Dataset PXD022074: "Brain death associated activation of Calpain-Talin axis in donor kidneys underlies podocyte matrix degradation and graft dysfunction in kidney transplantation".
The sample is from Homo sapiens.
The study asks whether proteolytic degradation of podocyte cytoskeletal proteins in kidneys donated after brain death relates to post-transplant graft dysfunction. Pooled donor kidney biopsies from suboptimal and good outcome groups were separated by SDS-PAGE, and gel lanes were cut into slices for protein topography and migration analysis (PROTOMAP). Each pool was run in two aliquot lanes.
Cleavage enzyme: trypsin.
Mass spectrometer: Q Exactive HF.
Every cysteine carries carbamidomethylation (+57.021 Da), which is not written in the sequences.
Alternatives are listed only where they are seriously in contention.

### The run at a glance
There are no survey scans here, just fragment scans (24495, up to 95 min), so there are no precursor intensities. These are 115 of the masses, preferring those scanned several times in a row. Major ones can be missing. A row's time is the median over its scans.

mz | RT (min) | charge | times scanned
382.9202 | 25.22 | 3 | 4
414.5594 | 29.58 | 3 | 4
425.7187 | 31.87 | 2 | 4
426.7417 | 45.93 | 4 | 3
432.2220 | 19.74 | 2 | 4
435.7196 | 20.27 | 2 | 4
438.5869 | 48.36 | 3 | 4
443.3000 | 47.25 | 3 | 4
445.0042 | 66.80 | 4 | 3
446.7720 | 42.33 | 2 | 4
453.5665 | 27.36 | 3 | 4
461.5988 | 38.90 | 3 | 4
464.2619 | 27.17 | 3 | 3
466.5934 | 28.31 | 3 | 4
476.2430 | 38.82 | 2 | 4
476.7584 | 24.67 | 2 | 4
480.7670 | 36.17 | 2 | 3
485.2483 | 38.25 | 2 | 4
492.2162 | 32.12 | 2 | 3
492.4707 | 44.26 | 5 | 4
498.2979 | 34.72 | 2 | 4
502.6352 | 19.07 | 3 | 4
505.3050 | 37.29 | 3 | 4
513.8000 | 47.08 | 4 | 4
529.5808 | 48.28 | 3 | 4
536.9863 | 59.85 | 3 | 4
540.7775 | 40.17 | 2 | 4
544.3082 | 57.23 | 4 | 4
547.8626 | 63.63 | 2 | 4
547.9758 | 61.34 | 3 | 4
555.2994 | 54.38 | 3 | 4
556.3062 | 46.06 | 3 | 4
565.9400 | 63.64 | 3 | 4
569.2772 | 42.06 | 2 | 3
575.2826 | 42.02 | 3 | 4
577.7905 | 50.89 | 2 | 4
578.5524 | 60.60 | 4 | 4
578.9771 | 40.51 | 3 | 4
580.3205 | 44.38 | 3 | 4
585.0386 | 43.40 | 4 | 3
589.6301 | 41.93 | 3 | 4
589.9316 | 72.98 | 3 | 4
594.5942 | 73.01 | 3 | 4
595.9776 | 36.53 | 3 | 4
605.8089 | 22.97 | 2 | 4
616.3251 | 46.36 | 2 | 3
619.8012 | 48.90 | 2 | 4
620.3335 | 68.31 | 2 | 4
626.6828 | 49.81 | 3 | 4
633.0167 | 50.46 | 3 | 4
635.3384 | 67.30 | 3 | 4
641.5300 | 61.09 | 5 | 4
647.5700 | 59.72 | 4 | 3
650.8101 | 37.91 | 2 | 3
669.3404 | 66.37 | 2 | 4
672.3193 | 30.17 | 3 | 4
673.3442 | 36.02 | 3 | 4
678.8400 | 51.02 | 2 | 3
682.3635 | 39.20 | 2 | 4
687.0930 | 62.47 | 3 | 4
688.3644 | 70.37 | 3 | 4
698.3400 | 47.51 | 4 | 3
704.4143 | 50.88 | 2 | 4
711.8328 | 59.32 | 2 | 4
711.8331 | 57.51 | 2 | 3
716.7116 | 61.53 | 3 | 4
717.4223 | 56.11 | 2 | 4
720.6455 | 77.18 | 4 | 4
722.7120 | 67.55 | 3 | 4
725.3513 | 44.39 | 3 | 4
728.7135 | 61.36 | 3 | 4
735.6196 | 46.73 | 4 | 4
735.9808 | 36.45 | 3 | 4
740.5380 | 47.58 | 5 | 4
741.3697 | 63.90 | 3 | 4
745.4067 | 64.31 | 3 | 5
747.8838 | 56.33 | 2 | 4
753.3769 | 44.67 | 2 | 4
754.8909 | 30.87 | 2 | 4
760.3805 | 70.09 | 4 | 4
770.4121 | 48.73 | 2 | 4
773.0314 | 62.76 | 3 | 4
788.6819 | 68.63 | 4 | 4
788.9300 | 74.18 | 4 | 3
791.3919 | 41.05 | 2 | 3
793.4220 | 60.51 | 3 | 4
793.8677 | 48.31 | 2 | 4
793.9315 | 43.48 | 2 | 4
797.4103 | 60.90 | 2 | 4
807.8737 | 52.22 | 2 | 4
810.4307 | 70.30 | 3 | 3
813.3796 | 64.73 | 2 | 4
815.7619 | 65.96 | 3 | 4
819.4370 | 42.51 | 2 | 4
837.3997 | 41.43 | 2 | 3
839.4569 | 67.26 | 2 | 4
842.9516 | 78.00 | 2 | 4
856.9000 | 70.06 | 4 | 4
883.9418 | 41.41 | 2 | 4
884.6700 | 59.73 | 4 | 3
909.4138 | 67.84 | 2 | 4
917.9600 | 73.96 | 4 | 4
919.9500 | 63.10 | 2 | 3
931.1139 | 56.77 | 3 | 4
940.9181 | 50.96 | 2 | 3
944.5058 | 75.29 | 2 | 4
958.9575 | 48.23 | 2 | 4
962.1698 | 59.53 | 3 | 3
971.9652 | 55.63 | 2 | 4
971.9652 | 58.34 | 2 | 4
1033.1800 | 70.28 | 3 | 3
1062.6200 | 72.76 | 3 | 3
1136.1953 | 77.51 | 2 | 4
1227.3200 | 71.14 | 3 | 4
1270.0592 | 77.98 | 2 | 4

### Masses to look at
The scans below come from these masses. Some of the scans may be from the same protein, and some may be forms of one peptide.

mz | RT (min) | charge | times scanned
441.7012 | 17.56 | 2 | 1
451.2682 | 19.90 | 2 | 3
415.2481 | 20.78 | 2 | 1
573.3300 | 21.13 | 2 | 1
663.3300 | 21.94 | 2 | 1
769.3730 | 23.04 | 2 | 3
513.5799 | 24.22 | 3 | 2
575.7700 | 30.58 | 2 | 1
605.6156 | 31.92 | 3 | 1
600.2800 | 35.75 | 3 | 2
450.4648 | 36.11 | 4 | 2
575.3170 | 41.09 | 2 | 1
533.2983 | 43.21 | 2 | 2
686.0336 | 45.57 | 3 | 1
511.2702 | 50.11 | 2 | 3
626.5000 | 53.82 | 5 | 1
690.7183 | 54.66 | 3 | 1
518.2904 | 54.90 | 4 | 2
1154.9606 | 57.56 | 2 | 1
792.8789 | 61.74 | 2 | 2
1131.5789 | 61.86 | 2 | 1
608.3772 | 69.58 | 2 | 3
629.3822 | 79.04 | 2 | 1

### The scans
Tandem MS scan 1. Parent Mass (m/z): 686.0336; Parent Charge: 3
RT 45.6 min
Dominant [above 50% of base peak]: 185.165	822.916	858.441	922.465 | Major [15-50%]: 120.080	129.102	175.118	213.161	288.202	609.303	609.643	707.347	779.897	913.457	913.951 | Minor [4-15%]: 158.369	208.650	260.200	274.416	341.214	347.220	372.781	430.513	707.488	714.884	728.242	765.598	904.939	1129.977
Leading candidate: LVQASEELLREHYAELR
Assignment confidence: 90%
Ions assigned: 185.165 (a(2)), 858.441 (y(14)++), 922.465 (y(15)++), 822.916 (y(13)++), 288.202 (y(2)), 175.118 (y(1)), 913.951 (y(15)-NH3++), 213.161 (b(2)), 913.457 (y(15)-H2O++), 714.884 (y(11)++), 341.214 (b(3))

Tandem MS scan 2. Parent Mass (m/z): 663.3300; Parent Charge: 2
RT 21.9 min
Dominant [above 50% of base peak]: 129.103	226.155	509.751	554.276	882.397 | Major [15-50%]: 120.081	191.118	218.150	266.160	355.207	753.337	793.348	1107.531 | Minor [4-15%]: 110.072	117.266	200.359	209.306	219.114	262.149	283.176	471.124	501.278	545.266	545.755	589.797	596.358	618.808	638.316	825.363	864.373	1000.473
Leading candidate: FAPKGPEEDHKA
Assignment confidence: 99%
Ions assigned: 554.276 (y(10)++), 226.155 (PK internal), 882.397 (y(8)), 355.207 (y(3)), 120.081 (immonium F), 1107.531 (y(10)), 191.118 (a(2)), 266.160 (HK internal), 218.150 (y(2)), 864.373 (y(8)-H2O), 545.266 (y(10)-H2O++), 110.072 (immonium H), 825.363 (y(7)), 618.808 (b(11)++), 589.797 (y(11)++), 283.176 (PKG internal), 638.316 (PKGPEE internal), 219.114 (b(2)), 501.278 (b(5)), 545.755 (b(10)-H2O++)

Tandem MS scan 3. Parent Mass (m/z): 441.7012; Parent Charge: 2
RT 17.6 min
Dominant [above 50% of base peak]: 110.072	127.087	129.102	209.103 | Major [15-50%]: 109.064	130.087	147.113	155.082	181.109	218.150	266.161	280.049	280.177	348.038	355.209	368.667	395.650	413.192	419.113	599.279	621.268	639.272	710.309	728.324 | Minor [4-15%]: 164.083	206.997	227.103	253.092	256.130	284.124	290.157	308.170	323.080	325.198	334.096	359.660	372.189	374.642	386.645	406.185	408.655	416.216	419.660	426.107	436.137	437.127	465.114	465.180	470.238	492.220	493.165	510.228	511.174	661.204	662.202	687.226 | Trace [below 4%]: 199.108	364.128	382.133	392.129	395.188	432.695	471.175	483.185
Leading candidate: GPEEDHKA
Assignment confidence: 99%
Ions assigned: 110.072 (immonium H), 127.087 (a(2)), 155.082 (b(2)), 728.324 (y(6)), 413.192 (y(7)++), 218.150 (y(2)), 355.209 (y(3)), 266.161 (HK internal), 710.309 (y(6)-H2O), 599.279 (y(5)), 253.092 (DH internal), 470.238 (y(4)), 227.103 (PE internal), 284.124 (b(3)), 510.228 (EDHK internal), 256.130 (a(3)), 382.133 (EDH internal), 199.108 (PE-CO internal), 471.175 (PEED internal), 364.128 (EDH-H2O internal), 432.695 (parent-H2O++)

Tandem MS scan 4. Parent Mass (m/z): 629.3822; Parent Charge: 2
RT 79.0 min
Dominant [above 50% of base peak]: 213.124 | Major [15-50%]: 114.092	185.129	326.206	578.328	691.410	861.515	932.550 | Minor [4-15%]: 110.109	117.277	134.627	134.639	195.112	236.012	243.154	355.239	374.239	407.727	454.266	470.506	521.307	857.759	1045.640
Leading candidate: [Acetyl]-VALAGLLGFGLGK
Assignment confidence: 85%
Ions assigned: 213.124 (b(2)), 185.129 (a(2)), 932.550 (y(10)), 326.206 (b(3)), 578.328 (y(6)), 861.515 (y(9)), 114.092 (a(1)), 691.410 (y(7)), 1045.640 (y(11)), 521.307 (y(5)), 374.239 (y(4)), 454.266 (b(5)), 195.112 (b(2)-H2O)

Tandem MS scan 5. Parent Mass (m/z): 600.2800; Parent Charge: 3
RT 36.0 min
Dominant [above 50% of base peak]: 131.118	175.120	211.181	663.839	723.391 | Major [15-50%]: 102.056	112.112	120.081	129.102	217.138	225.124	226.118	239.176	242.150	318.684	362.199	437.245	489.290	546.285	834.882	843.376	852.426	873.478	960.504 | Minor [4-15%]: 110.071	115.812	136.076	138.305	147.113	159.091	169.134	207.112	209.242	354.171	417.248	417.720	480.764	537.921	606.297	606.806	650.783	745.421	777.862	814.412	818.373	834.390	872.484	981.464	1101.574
Leading candidate: IMRECQEESFWKR
Assignment confidence: 90%
Ions assigned: 175.120 (y(1)), 723.391 (y(5)), 102.056 (immonium E), 489.290 (y(3)), 120.081 (immonium F), 852.426 (y(6)), 843.376 (y(12)++), 217.138 (a(2)), 362.199 (y(5)++), 834.882 (y(12)-NH3++), 318.684 (y(4)++), 834.390 (y(12)-H2O++), 818.373 (b(6)), 777.862 (y(11)++), 981.464 (y(7)), 159.091 (immonium W), 417.720 (y(6)-H2O++)

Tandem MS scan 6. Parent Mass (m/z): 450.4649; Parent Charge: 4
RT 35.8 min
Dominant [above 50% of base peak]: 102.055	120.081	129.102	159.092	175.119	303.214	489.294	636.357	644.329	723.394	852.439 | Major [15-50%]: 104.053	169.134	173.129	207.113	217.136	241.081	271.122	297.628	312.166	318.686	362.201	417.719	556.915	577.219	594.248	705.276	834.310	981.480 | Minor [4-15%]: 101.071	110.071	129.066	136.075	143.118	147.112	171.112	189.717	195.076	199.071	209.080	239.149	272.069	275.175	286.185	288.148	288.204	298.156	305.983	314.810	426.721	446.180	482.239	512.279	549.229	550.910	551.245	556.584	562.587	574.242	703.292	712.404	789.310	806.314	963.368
The same neutral mass as scan 5, at another charge and at about the same time. Recurring here: that scan's y(1), y(3), y(4)++, y(5), y(5)++, y(6) and y(7).
Leading candidate: IMRECQEESFWKR
Assignment confidence: 99%
Ions assigned: 489.294 (y(3)), 120.081 (immonium F), 723.394 (y(5)), 175.119 (y(1)), 852.439 (y(6)), 636.357 (y(4)), 303.214 (y(2)), 102.055 (immonium E), 159.092 (immonium W), 577.219 (MREC internal), 362.201 (y(5)++), 217.136 (a(2)), 104.053 (immonium M), 981.480 (y(7)), 318.686 (y(4)++), 417.719 (y(6)-H2O++), 101.071 (immonium Q), 574.242 (RECQ internal), 562.587 (y(12)+++), 288.148 (MR internal), 426.721 (y(6)++), 446.180 (REC internal), 482.239 (y(7)-H2O++), 286.185 (y(2)-NH3)

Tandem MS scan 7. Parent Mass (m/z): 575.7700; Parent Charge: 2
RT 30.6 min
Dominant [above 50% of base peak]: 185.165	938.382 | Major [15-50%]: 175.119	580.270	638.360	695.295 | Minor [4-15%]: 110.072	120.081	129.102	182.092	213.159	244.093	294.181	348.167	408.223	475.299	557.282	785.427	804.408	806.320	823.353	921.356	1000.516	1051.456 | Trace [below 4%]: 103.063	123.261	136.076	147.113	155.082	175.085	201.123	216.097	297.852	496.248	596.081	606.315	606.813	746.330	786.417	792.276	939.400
Leading candidate: VIDQDGDNFK
Assignment confidence: 99%
Ions assigned: 185.165 (a(2)), 938.382 (y(8)), 580.270 (y(5)), 695.295 (y(6)), 213.159 (b(2)), 806.320 (y(7)-NH3), 408.223 (y(3)), 823.353 (y(7)), 129.102 (y(1)-H2O), 120.081 (immonium F), 294.181 (y(2)), 921.356 (y(8)-NH3), 1051.456 (y(9)), 244.093 (DQ internal), 147.113 (y(1)), 216.097 (DQ-CO internal)

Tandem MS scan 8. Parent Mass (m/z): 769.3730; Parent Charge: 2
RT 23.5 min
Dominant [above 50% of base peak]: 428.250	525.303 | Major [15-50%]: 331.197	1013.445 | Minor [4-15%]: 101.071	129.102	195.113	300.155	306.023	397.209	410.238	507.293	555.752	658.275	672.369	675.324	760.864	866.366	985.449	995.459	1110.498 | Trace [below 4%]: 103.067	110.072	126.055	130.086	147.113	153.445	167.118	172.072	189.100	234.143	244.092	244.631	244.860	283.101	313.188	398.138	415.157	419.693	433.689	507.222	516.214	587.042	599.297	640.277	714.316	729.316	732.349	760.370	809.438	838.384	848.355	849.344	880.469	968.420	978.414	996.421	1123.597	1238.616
Leading candidate: GNQDKDAHFPPPSK
Assignment confidence: 99%
Ions assigned: 525.303 (y(5)), 428.250 (y(4)), 1013.445 (b(9)), 331.197 (y(3)), 985.449 (a(9)), 1110.498 (b(10)), 129.102 (y(1)-H2O), 672.369 (y(6)), 507.293 (y(5)-H2O), 675.324 (y(12)-NH3++), 866.366 (b(8)), 410.238 (y(4)-H2O), 658.275 (b(6)), 555.752 (b(10)++), 101.071 (immonium Q), 760.864 (parent-NH3++), 195.113 (PP internal), 729.316 (b(7)), 996.421 (b(9)-NH3), 838.384 (a(8)), 147.113 (y(1)), 234.143 (y(2)), 760.370 (parent-H2O++), 172.072 (b(2)), 433.689 (b(8)++), 809.438 (y(7)), 415.157 (b(4)), 1238.616 (y(11)), 110.072 (immonium H), 507.222 (b(9)++), 849.344 (b(8)-NH3), 880.469 (y(8)), 167.118 (PP-CO internal), 130.086 (y(1)-NH3), 313.188 (y(3)-H2O), 732.349 (y(13)-NH3++), 1123.597 (y(10)), 244.092 (QD internal), 283.101 (b(3)-NH3)

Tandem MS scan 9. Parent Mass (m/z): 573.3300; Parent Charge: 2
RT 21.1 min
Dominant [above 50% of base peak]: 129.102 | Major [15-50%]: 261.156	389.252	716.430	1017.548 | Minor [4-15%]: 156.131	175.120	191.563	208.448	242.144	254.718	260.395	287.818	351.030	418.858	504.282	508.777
Leading candidate: KSDVVLDKGGK
Assignment confidence: 99%
Ions assigned: 129.102 (y(1)-H2O), 1017.548 (y(10)), 389.252 (y(4)), 716.430 (y(7)), 261.156 (y(3)), 504.282 (y(5))

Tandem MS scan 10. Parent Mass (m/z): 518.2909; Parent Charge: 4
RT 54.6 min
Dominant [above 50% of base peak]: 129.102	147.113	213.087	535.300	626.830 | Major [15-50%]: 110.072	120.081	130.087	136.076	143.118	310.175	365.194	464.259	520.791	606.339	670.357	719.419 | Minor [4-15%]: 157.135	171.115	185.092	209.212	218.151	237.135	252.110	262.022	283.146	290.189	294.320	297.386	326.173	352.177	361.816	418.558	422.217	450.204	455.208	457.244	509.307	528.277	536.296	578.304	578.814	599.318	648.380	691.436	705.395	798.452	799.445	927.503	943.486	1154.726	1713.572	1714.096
Leading candidate: LNHVAIAVPDLEKAAAFYK
Assignment confidence: 99%
Ions assigned: 129.102 (y(1)-H2O), 626.830 (y(11)++), 213.087 (PD internal), 147.113 (y(1)), 535.300 (b(5)), 136.076 (immonium Y), 719.419 (b(7)), 310.175 (y(2)), 130.087 (y(1)-NH3), 365.194 (b(3)), 110.072 (immonium H), 120.081 (immonium F), 670.357 (y(6)), 464.259 (b(4)), 520.791 (y(9)++), 648.380 (b(6)), 798.452 (y(7)), 326.173 (PDL internal), 185.092 (PD-CO internal), 457.244 (y(3)), 599.318 (y(5)), 578.304 (y(10)++), 237.135 (HV internal), 536.296 (y(15)+++), 528.277 (y(4)), 927.503 (y(8)), 422.217 (NHVA internal), 252.110 (NH internal)

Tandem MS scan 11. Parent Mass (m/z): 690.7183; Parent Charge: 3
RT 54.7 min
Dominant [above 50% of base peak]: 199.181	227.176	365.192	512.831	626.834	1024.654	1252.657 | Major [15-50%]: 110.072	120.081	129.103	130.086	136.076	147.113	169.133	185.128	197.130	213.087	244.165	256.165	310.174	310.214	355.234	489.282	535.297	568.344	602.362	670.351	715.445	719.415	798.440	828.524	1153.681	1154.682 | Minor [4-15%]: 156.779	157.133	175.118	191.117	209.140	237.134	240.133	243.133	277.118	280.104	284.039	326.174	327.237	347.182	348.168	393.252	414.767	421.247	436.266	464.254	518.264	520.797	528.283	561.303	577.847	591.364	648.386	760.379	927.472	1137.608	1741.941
The same neutral mass as scan 10, in a different charge state and at about the same time. The peaks in common include scan 10's b(7), y(1), y(2), y(4), y(6), y(7), y(9)++ and y(11)++.
Leading candidate: LNHVAIAVPDLEKAAAFYK
Assignment confidence: 99%
Ions assigned: 365.192 (b(3)), 1252.657 (y(11)), 626.834 (y(11)++), 129.103 (y(1)-H2O), 120.081 (immonium F), 256.165 (AIA internal), 110.072 (immonium H), 147.113 (y(1)), 719.415 (b(7)), 670.351 (y(6)), 310.174 (y(2)), 130.086 (y(1)-NH3), 136.076 (immonium Y), 535.297 (b(5)), 355.234 (VAIA internal), 798.440 (y(7)), 520.797 (y(9)++), 347.182 (b(3)-H2O), 648.386 (b(6)), 348.168 (b(3)-NH3), 464.254 (b(4)), 436.266 (a(4)), 528.283 (y(4)), 518.264 (b(5)-NH3), 1137.608 (y(10)-H2O)

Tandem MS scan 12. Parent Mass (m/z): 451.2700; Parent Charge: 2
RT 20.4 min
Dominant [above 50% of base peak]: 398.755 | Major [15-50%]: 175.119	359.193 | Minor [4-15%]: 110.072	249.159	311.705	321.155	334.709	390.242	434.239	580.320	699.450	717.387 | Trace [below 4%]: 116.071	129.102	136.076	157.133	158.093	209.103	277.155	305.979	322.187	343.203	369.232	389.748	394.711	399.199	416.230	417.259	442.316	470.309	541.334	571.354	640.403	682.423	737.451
Leading candidate: no reliable match

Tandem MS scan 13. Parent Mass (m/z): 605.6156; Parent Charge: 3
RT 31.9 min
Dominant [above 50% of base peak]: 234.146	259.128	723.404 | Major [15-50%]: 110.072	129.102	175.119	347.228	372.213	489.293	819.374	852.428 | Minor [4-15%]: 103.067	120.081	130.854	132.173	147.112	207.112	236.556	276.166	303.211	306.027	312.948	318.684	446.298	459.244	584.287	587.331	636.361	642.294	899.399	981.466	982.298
Against scan 6, this peptide measures about 15.99 Da heavier. Shared peaks include scan 6's y(1), y(2), y(3), y(4), y(4)++, y(5), y(6) and y(7).
Leading candidate: IM[Oxidation]RECQEESFWKR
Assignment confidence: 99%
Ions assigned: 723.404 (y(5)), 489.293 (y(3)), 175.119 (y(1)), 852.428 (y(6)), 120.081 (immonium F), 636.361 (y(4)), 303.211 (y(2)), 899.399 (b(7)-CH4SO), 981.466 (y(7)), 318.684 (y(4)++)

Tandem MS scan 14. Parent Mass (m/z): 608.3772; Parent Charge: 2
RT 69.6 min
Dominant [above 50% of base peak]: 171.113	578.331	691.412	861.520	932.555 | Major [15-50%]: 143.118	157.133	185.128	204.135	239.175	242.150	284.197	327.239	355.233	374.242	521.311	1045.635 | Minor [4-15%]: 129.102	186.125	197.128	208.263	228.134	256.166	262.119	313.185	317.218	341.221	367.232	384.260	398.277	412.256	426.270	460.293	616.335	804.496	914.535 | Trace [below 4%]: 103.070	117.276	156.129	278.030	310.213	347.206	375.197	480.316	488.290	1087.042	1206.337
Compared with scan 4, this peptide measures about 42.01 Da lighter. Recurring here: that scan's y(4), y(5), y(6), y(7), y(9), y(10) and y(11). Shifted by that mass: that scan's b(2) to 171.113, b(3) to 284.197, b(5) to 412.256.
Leading candidate: VALAGLLGFGLGK
Assignment confidence: 99%
Ions assigned: 171.113 (b(2)), 578.331 (y(6)), 861.520 (y(9)), 932.555 (y(10)), 691.412 (y(7)), 143.118 (a(2)), 284.197 (b(3)), 374.242 (y(4)), 204.135 (y(2)), 157.133 (AL-CO internal), 242.150 (LAG internal), 521.311 (y(5)), 185.128 (AL internal), 1045.635 (y(11)), 327.239 (a(4)), 355.233 (b(4)), 804.496 (y(8)), 317.218 (y(3)), 313.185 (ALAG internal), 384.260 (a(5)), 412.256 (b(5)), 341.221 (GLLG internal), 186.125 (y(2)-H2O), 256.166 (ALA internal), 129.102 (y(1)-H2O), 262.119 (GFG internal), 228.134 (GLG internal)

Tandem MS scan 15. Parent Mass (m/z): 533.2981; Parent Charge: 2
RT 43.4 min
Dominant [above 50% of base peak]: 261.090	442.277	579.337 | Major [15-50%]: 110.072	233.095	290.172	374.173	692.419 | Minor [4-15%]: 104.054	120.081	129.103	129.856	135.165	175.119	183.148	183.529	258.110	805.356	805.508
Leading candidate: MELLHPLGR
Assignment confidence: 99%
Ions assigned: 442.277 (y(4)), 261.090 (b(2)), 579.337 (y(5)), 110.072 (immonium H), 290.172 (y(5)++), 374.173 (b(3)), 233.095 (a(2)), 692.419 (y(6)), 805.508 (y(7)), 175.119 (y(1)), 104.054 (immonium M)

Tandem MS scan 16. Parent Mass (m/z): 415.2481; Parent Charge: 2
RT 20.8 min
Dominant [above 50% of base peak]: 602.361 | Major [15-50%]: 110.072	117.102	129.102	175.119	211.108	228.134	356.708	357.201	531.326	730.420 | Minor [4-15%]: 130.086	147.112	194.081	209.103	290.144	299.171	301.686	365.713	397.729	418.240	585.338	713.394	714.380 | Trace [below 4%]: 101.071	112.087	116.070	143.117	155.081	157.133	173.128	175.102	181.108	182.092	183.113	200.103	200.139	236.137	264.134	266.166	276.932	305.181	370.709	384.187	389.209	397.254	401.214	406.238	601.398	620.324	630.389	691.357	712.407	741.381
Leading candidate: VQALKDR
Assignment confidence: 99%
Ions assigned: 602.361 (y(5)), 357.201 (y(6)-NH3++), 175.119 (y(1)), 356.708 (y(6)-H2O++), 228.134 (b(2)), 531.326 (y(4)), 211.108 (b(2)-NH3), 730.420 (y(6)), 418.240 (y(3)), 713.394 (y(6)-NH3), 299.171 (b(3)), 365.713 (y(6)++), 585.338 (y(5)-NH3), 290.144 (y(2)), 301.686 (y(5)++), 401.214 (y(3)-NH3), 266.166 (y(4)++), 200.139 (a(2)), 112.087 (immonium R-NH3), 200.103 (QA internal), 712.407 (y(6)-H2O), 101.071 (immonium Q), 406.238 (parent-H2O++)

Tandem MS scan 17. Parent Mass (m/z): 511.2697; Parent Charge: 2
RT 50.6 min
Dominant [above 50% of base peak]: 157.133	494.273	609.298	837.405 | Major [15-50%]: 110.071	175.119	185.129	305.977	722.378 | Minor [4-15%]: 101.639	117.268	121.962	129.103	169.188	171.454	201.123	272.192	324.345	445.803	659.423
Leading candidate: ALDIDFATR
Assignment confidence: 99%
Ions assigned: 157.133 (a(2)), 837.405 (y(7)), 609.298 (y(5)), 494.273 (y(4)), 185.129 (b(2)), 722.378 (y(6)), 175.119 (y(1))

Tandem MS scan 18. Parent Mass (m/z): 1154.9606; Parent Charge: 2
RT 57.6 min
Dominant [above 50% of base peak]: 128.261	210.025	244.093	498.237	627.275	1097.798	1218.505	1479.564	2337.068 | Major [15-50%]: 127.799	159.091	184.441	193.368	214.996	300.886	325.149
Leading candidate: DQNGTWEMESNENFEGYMK
Assignment confidence: 60%
Ions assigned: 244.093 (b(2)), 1218.505 (y(10)), 498.237 (y(4)), 627.275 (y(5)), 159.091 (immonium W)

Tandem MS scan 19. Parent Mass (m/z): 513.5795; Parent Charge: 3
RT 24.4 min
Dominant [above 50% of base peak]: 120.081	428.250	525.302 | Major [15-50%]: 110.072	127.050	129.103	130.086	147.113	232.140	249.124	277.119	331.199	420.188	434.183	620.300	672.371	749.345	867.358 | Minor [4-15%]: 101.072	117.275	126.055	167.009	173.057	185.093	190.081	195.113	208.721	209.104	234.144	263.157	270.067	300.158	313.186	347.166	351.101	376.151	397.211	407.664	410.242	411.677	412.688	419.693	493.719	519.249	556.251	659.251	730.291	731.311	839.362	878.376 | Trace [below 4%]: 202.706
Against scan 8, this peptide measures about 0.99 Da heavier. Shared peaks include scan 8's y(1), y(2), y(3), y(4), y(5) and y(6). Moved by the same mass, divided by the ion's charge: that scan's b(2) to 173.057, b(8) to 867.358, b(8)++ to 434.183.
Leading candidate: GN[Deamidated]QDKDAHFPPPSK
Assignment confidence: 95%
Ions assigned: 120.081 (immonium F), 525.302 (y(5)), 428.250 (y(4)), 110.072 (immonium H), 129.103 (y(1)-H2O), 147.113 (y(1)), 331.199 (y(3)), 130.086 (y(1)-NH3), 672.371 (y(6)), 867.358 (b(8)), 434.183 (b(8)++), 263.157 (y(5)++), 839.362 (a(8)), 234.144 (y(2)), 101.072 (immonium Q), 195.113 (PP internal), 173.057 (b(2)), 209.104 (AH internal), 410.242 (y(4)-H2O), 313.186 (y(3)-H2O), 185.093 (PS internal)

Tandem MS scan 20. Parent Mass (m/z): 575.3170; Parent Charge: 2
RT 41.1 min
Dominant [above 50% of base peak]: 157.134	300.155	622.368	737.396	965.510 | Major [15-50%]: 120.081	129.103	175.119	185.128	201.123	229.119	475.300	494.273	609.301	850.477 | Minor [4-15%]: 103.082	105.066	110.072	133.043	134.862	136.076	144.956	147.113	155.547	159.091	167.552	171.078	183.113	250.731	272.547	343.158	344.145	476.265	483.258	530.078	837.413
Relative to scan 17, the neutral mass is about 128.09 Da heavier. Recurring here: that scan's b(2). Shifted by that mass: that scan's y(4) to 622.368 (y(5) here), y(5) to 737.396 (y(6) here), y(6) to 850.477 (y(7) here), y(7) to 965.510 (y(8) here).
Leading candidate: ALDIDFATRK
Assignment confidence: 99%
Ions assigned: 157.134 (a(2)), 737.396 (y(6)), 300.155 (b(3)), 965.510 (y(8)), 622.368 (y(5)), 185.128 (b(2)), 201.123 (LD-CO internal), 850.477 (y(7)), 129.103 (y(1)-H2O), 475.300 (y(4)), 120.081 (immonium F), 229.119 (LD internal), 344.145 (DID internal), 476.265 (FATR internal), 147.113 (y(1)), 483.258 (y(8)++)

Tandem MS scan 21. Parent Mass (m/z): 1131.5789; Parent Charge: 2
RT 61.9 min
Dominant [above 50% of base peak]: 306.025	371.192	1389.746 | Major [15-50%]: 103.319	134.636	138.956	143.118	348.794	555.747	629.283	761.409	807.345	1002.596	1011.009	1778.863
Leading candidate: AVAEIEEMCNILKTEGVTVR
Assignment confidence: 90%
Ions assigned: 371.192 (b(4)), 1389.746 (y(12)), 1002.596 (y(9)), 1778.863 (y(15)), 761.409 (y(7)), 1011.009 (y(17)++), 143.118 (a(2))

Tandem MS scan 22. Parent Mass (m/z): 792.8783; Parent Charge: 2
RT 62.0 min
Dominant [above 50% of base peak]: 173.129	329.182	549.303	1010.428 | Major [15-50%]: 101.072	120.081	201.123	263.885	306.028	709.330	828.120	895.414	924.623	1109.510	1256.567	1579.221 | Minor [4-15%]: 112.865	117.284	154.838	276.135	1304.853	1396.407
Leading candidate: SIQFVDWCPTGFK
Assignment confidence: 99%
Ions assigned: 173.129 (a(2)), 549.303 (y(5)), 1010.428 (y(8)), 329.182 (b(3)), 101.072 (immonium Q), 895.414 (y(7)), 709.330 (y(6)), 1109.510 (y(9)), 201.123 (b(2)), 120.081 (immonium F), 1256.567 (y(10)), 276.135 (QF internal)

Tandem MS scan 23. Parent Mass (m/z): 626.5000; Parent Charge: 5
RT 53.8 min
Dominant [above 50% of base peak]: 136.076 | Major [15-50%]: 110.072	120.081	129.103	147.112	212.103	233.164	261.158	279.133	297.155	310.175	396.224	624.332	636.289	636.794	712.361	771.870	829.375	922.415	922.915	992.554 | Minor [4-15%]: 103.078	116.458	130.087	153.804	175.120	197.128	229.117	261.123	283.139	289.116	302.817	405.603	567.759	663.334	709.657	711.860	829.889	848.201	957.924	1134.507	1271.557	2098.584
Leading candidate: LDPAQVYASGPNAWDTAVHDASEEYKHR via the M+1 peak
Assignment confidence: 85%
Ions assigned: 136.076 (immonium Y), 297.155 (PAQ internal), 922.915 (y(15)++ 13C), 922.415 (y(15)++), 829.375 (y(14)++), 110.072 (immonium H), 396.224 (PAQV internal), 624.332 (b(6)), 636.794 (y(10)++ 13C), 771.870 (y(13)++), 636.289 (y(10)++), 567.759 (y(9)++), 957.924 (y(16)++), 1134.507 (y(9)), 229.117 (b(2)), 1271.557 (y(10)), 283.139 (PNA internal), 175.120 (y(1))

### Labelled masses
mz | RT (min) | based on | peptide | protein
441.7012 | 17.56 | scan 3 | GPEEDHKA | UQCC2
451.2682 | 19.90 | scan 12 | unassigned | -
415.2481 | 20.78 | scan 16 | VQALKDR | LSM1
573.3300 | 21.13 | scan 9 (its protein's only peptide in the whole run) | KSDVVLDKGGK | C15orf40 (rests on one peptide)
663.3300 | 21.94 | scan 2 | FAPKGPEEDHKA | UQCC2
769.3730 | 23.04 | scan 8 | GNQDKDAHFPPPSK | OCIAD2
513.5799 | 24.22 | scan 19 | GN[Deamidated]QDKDAHFPPPSK | OCIAD2
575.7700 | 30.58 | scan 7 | VIDQDGDNFK | RBP2
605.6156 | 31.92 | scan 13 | IM[Oxidation]RECQEESFWKR | OCIAD2
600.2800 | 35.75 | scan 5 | IMRECQEESFWKR | OCIAD2
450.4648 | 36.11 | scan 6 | IMRECQEESFWKR | OCIAD2
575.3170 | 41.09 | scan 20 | ALDIDFATRK | RBP2
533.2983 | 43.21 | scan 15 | MELLHPLGR | MCEE
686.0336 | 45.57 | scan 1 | LVQASEELLREHYAELR | NME3
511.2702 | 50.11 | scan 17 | ALDIDFATR | RBP2
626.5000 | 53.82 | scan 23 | LDPAQVYASGPNAWDTAVHDASEEYKHR via the M+1 peak | TMEM222
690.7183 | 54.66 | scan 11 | LNHVAIAVPDLEKAAAFYK | MCEE
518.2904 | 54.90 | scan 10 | LNHVAIAVPDLEKAAAFYK | MCEE
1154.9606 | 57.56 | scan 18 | DQNGTWEMESNENFEGYMK (uncertain) | RBP2, if the peptide is right
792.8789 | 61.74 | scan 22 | SIQFVDWCPTGFK | TUBA4A (or a close relative)
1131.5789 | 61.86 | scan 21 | AVAEIEEMCNILKTEGVTVR | GATM
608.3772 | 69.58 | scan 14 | VALAGLLGFGLGK | OCIAD2
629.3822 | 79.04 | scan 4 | [Acetyl]-VALAGLLGFGLGK | OCIAD2

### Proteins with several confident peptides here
- Scans 2 and 3: 2 peptides of Ubiquinol-cytochrome c reductase complex assembly factor 2 (UQCC2, Q9BRT2). These scans cover residues 115-126 of its 126 residues.
- Scans 4, 5, 6, 8, 13, 14 and 19: 3 peptides of OCIA domain-containing protein 2 (OCIAD2, Q56VL3). These scans cover residues 8-21, 42-54 and 87-99 of its 154 residues.
- Scans 7, 17 and 20: 3 peptides of Retinol-binding protein 2 (RBP2, P50120). These scans cover residues 23-32 and 42-51 of its 134 residues. Scan 18 may belong here too.
- Scans 10, 11 and 15: 2 peptides of Methylmalonyl-CoA epimerase, mitochondrial (MCEE, Q96PE7). These scans cover residues 48-66 and 96-104 of its 176 residues.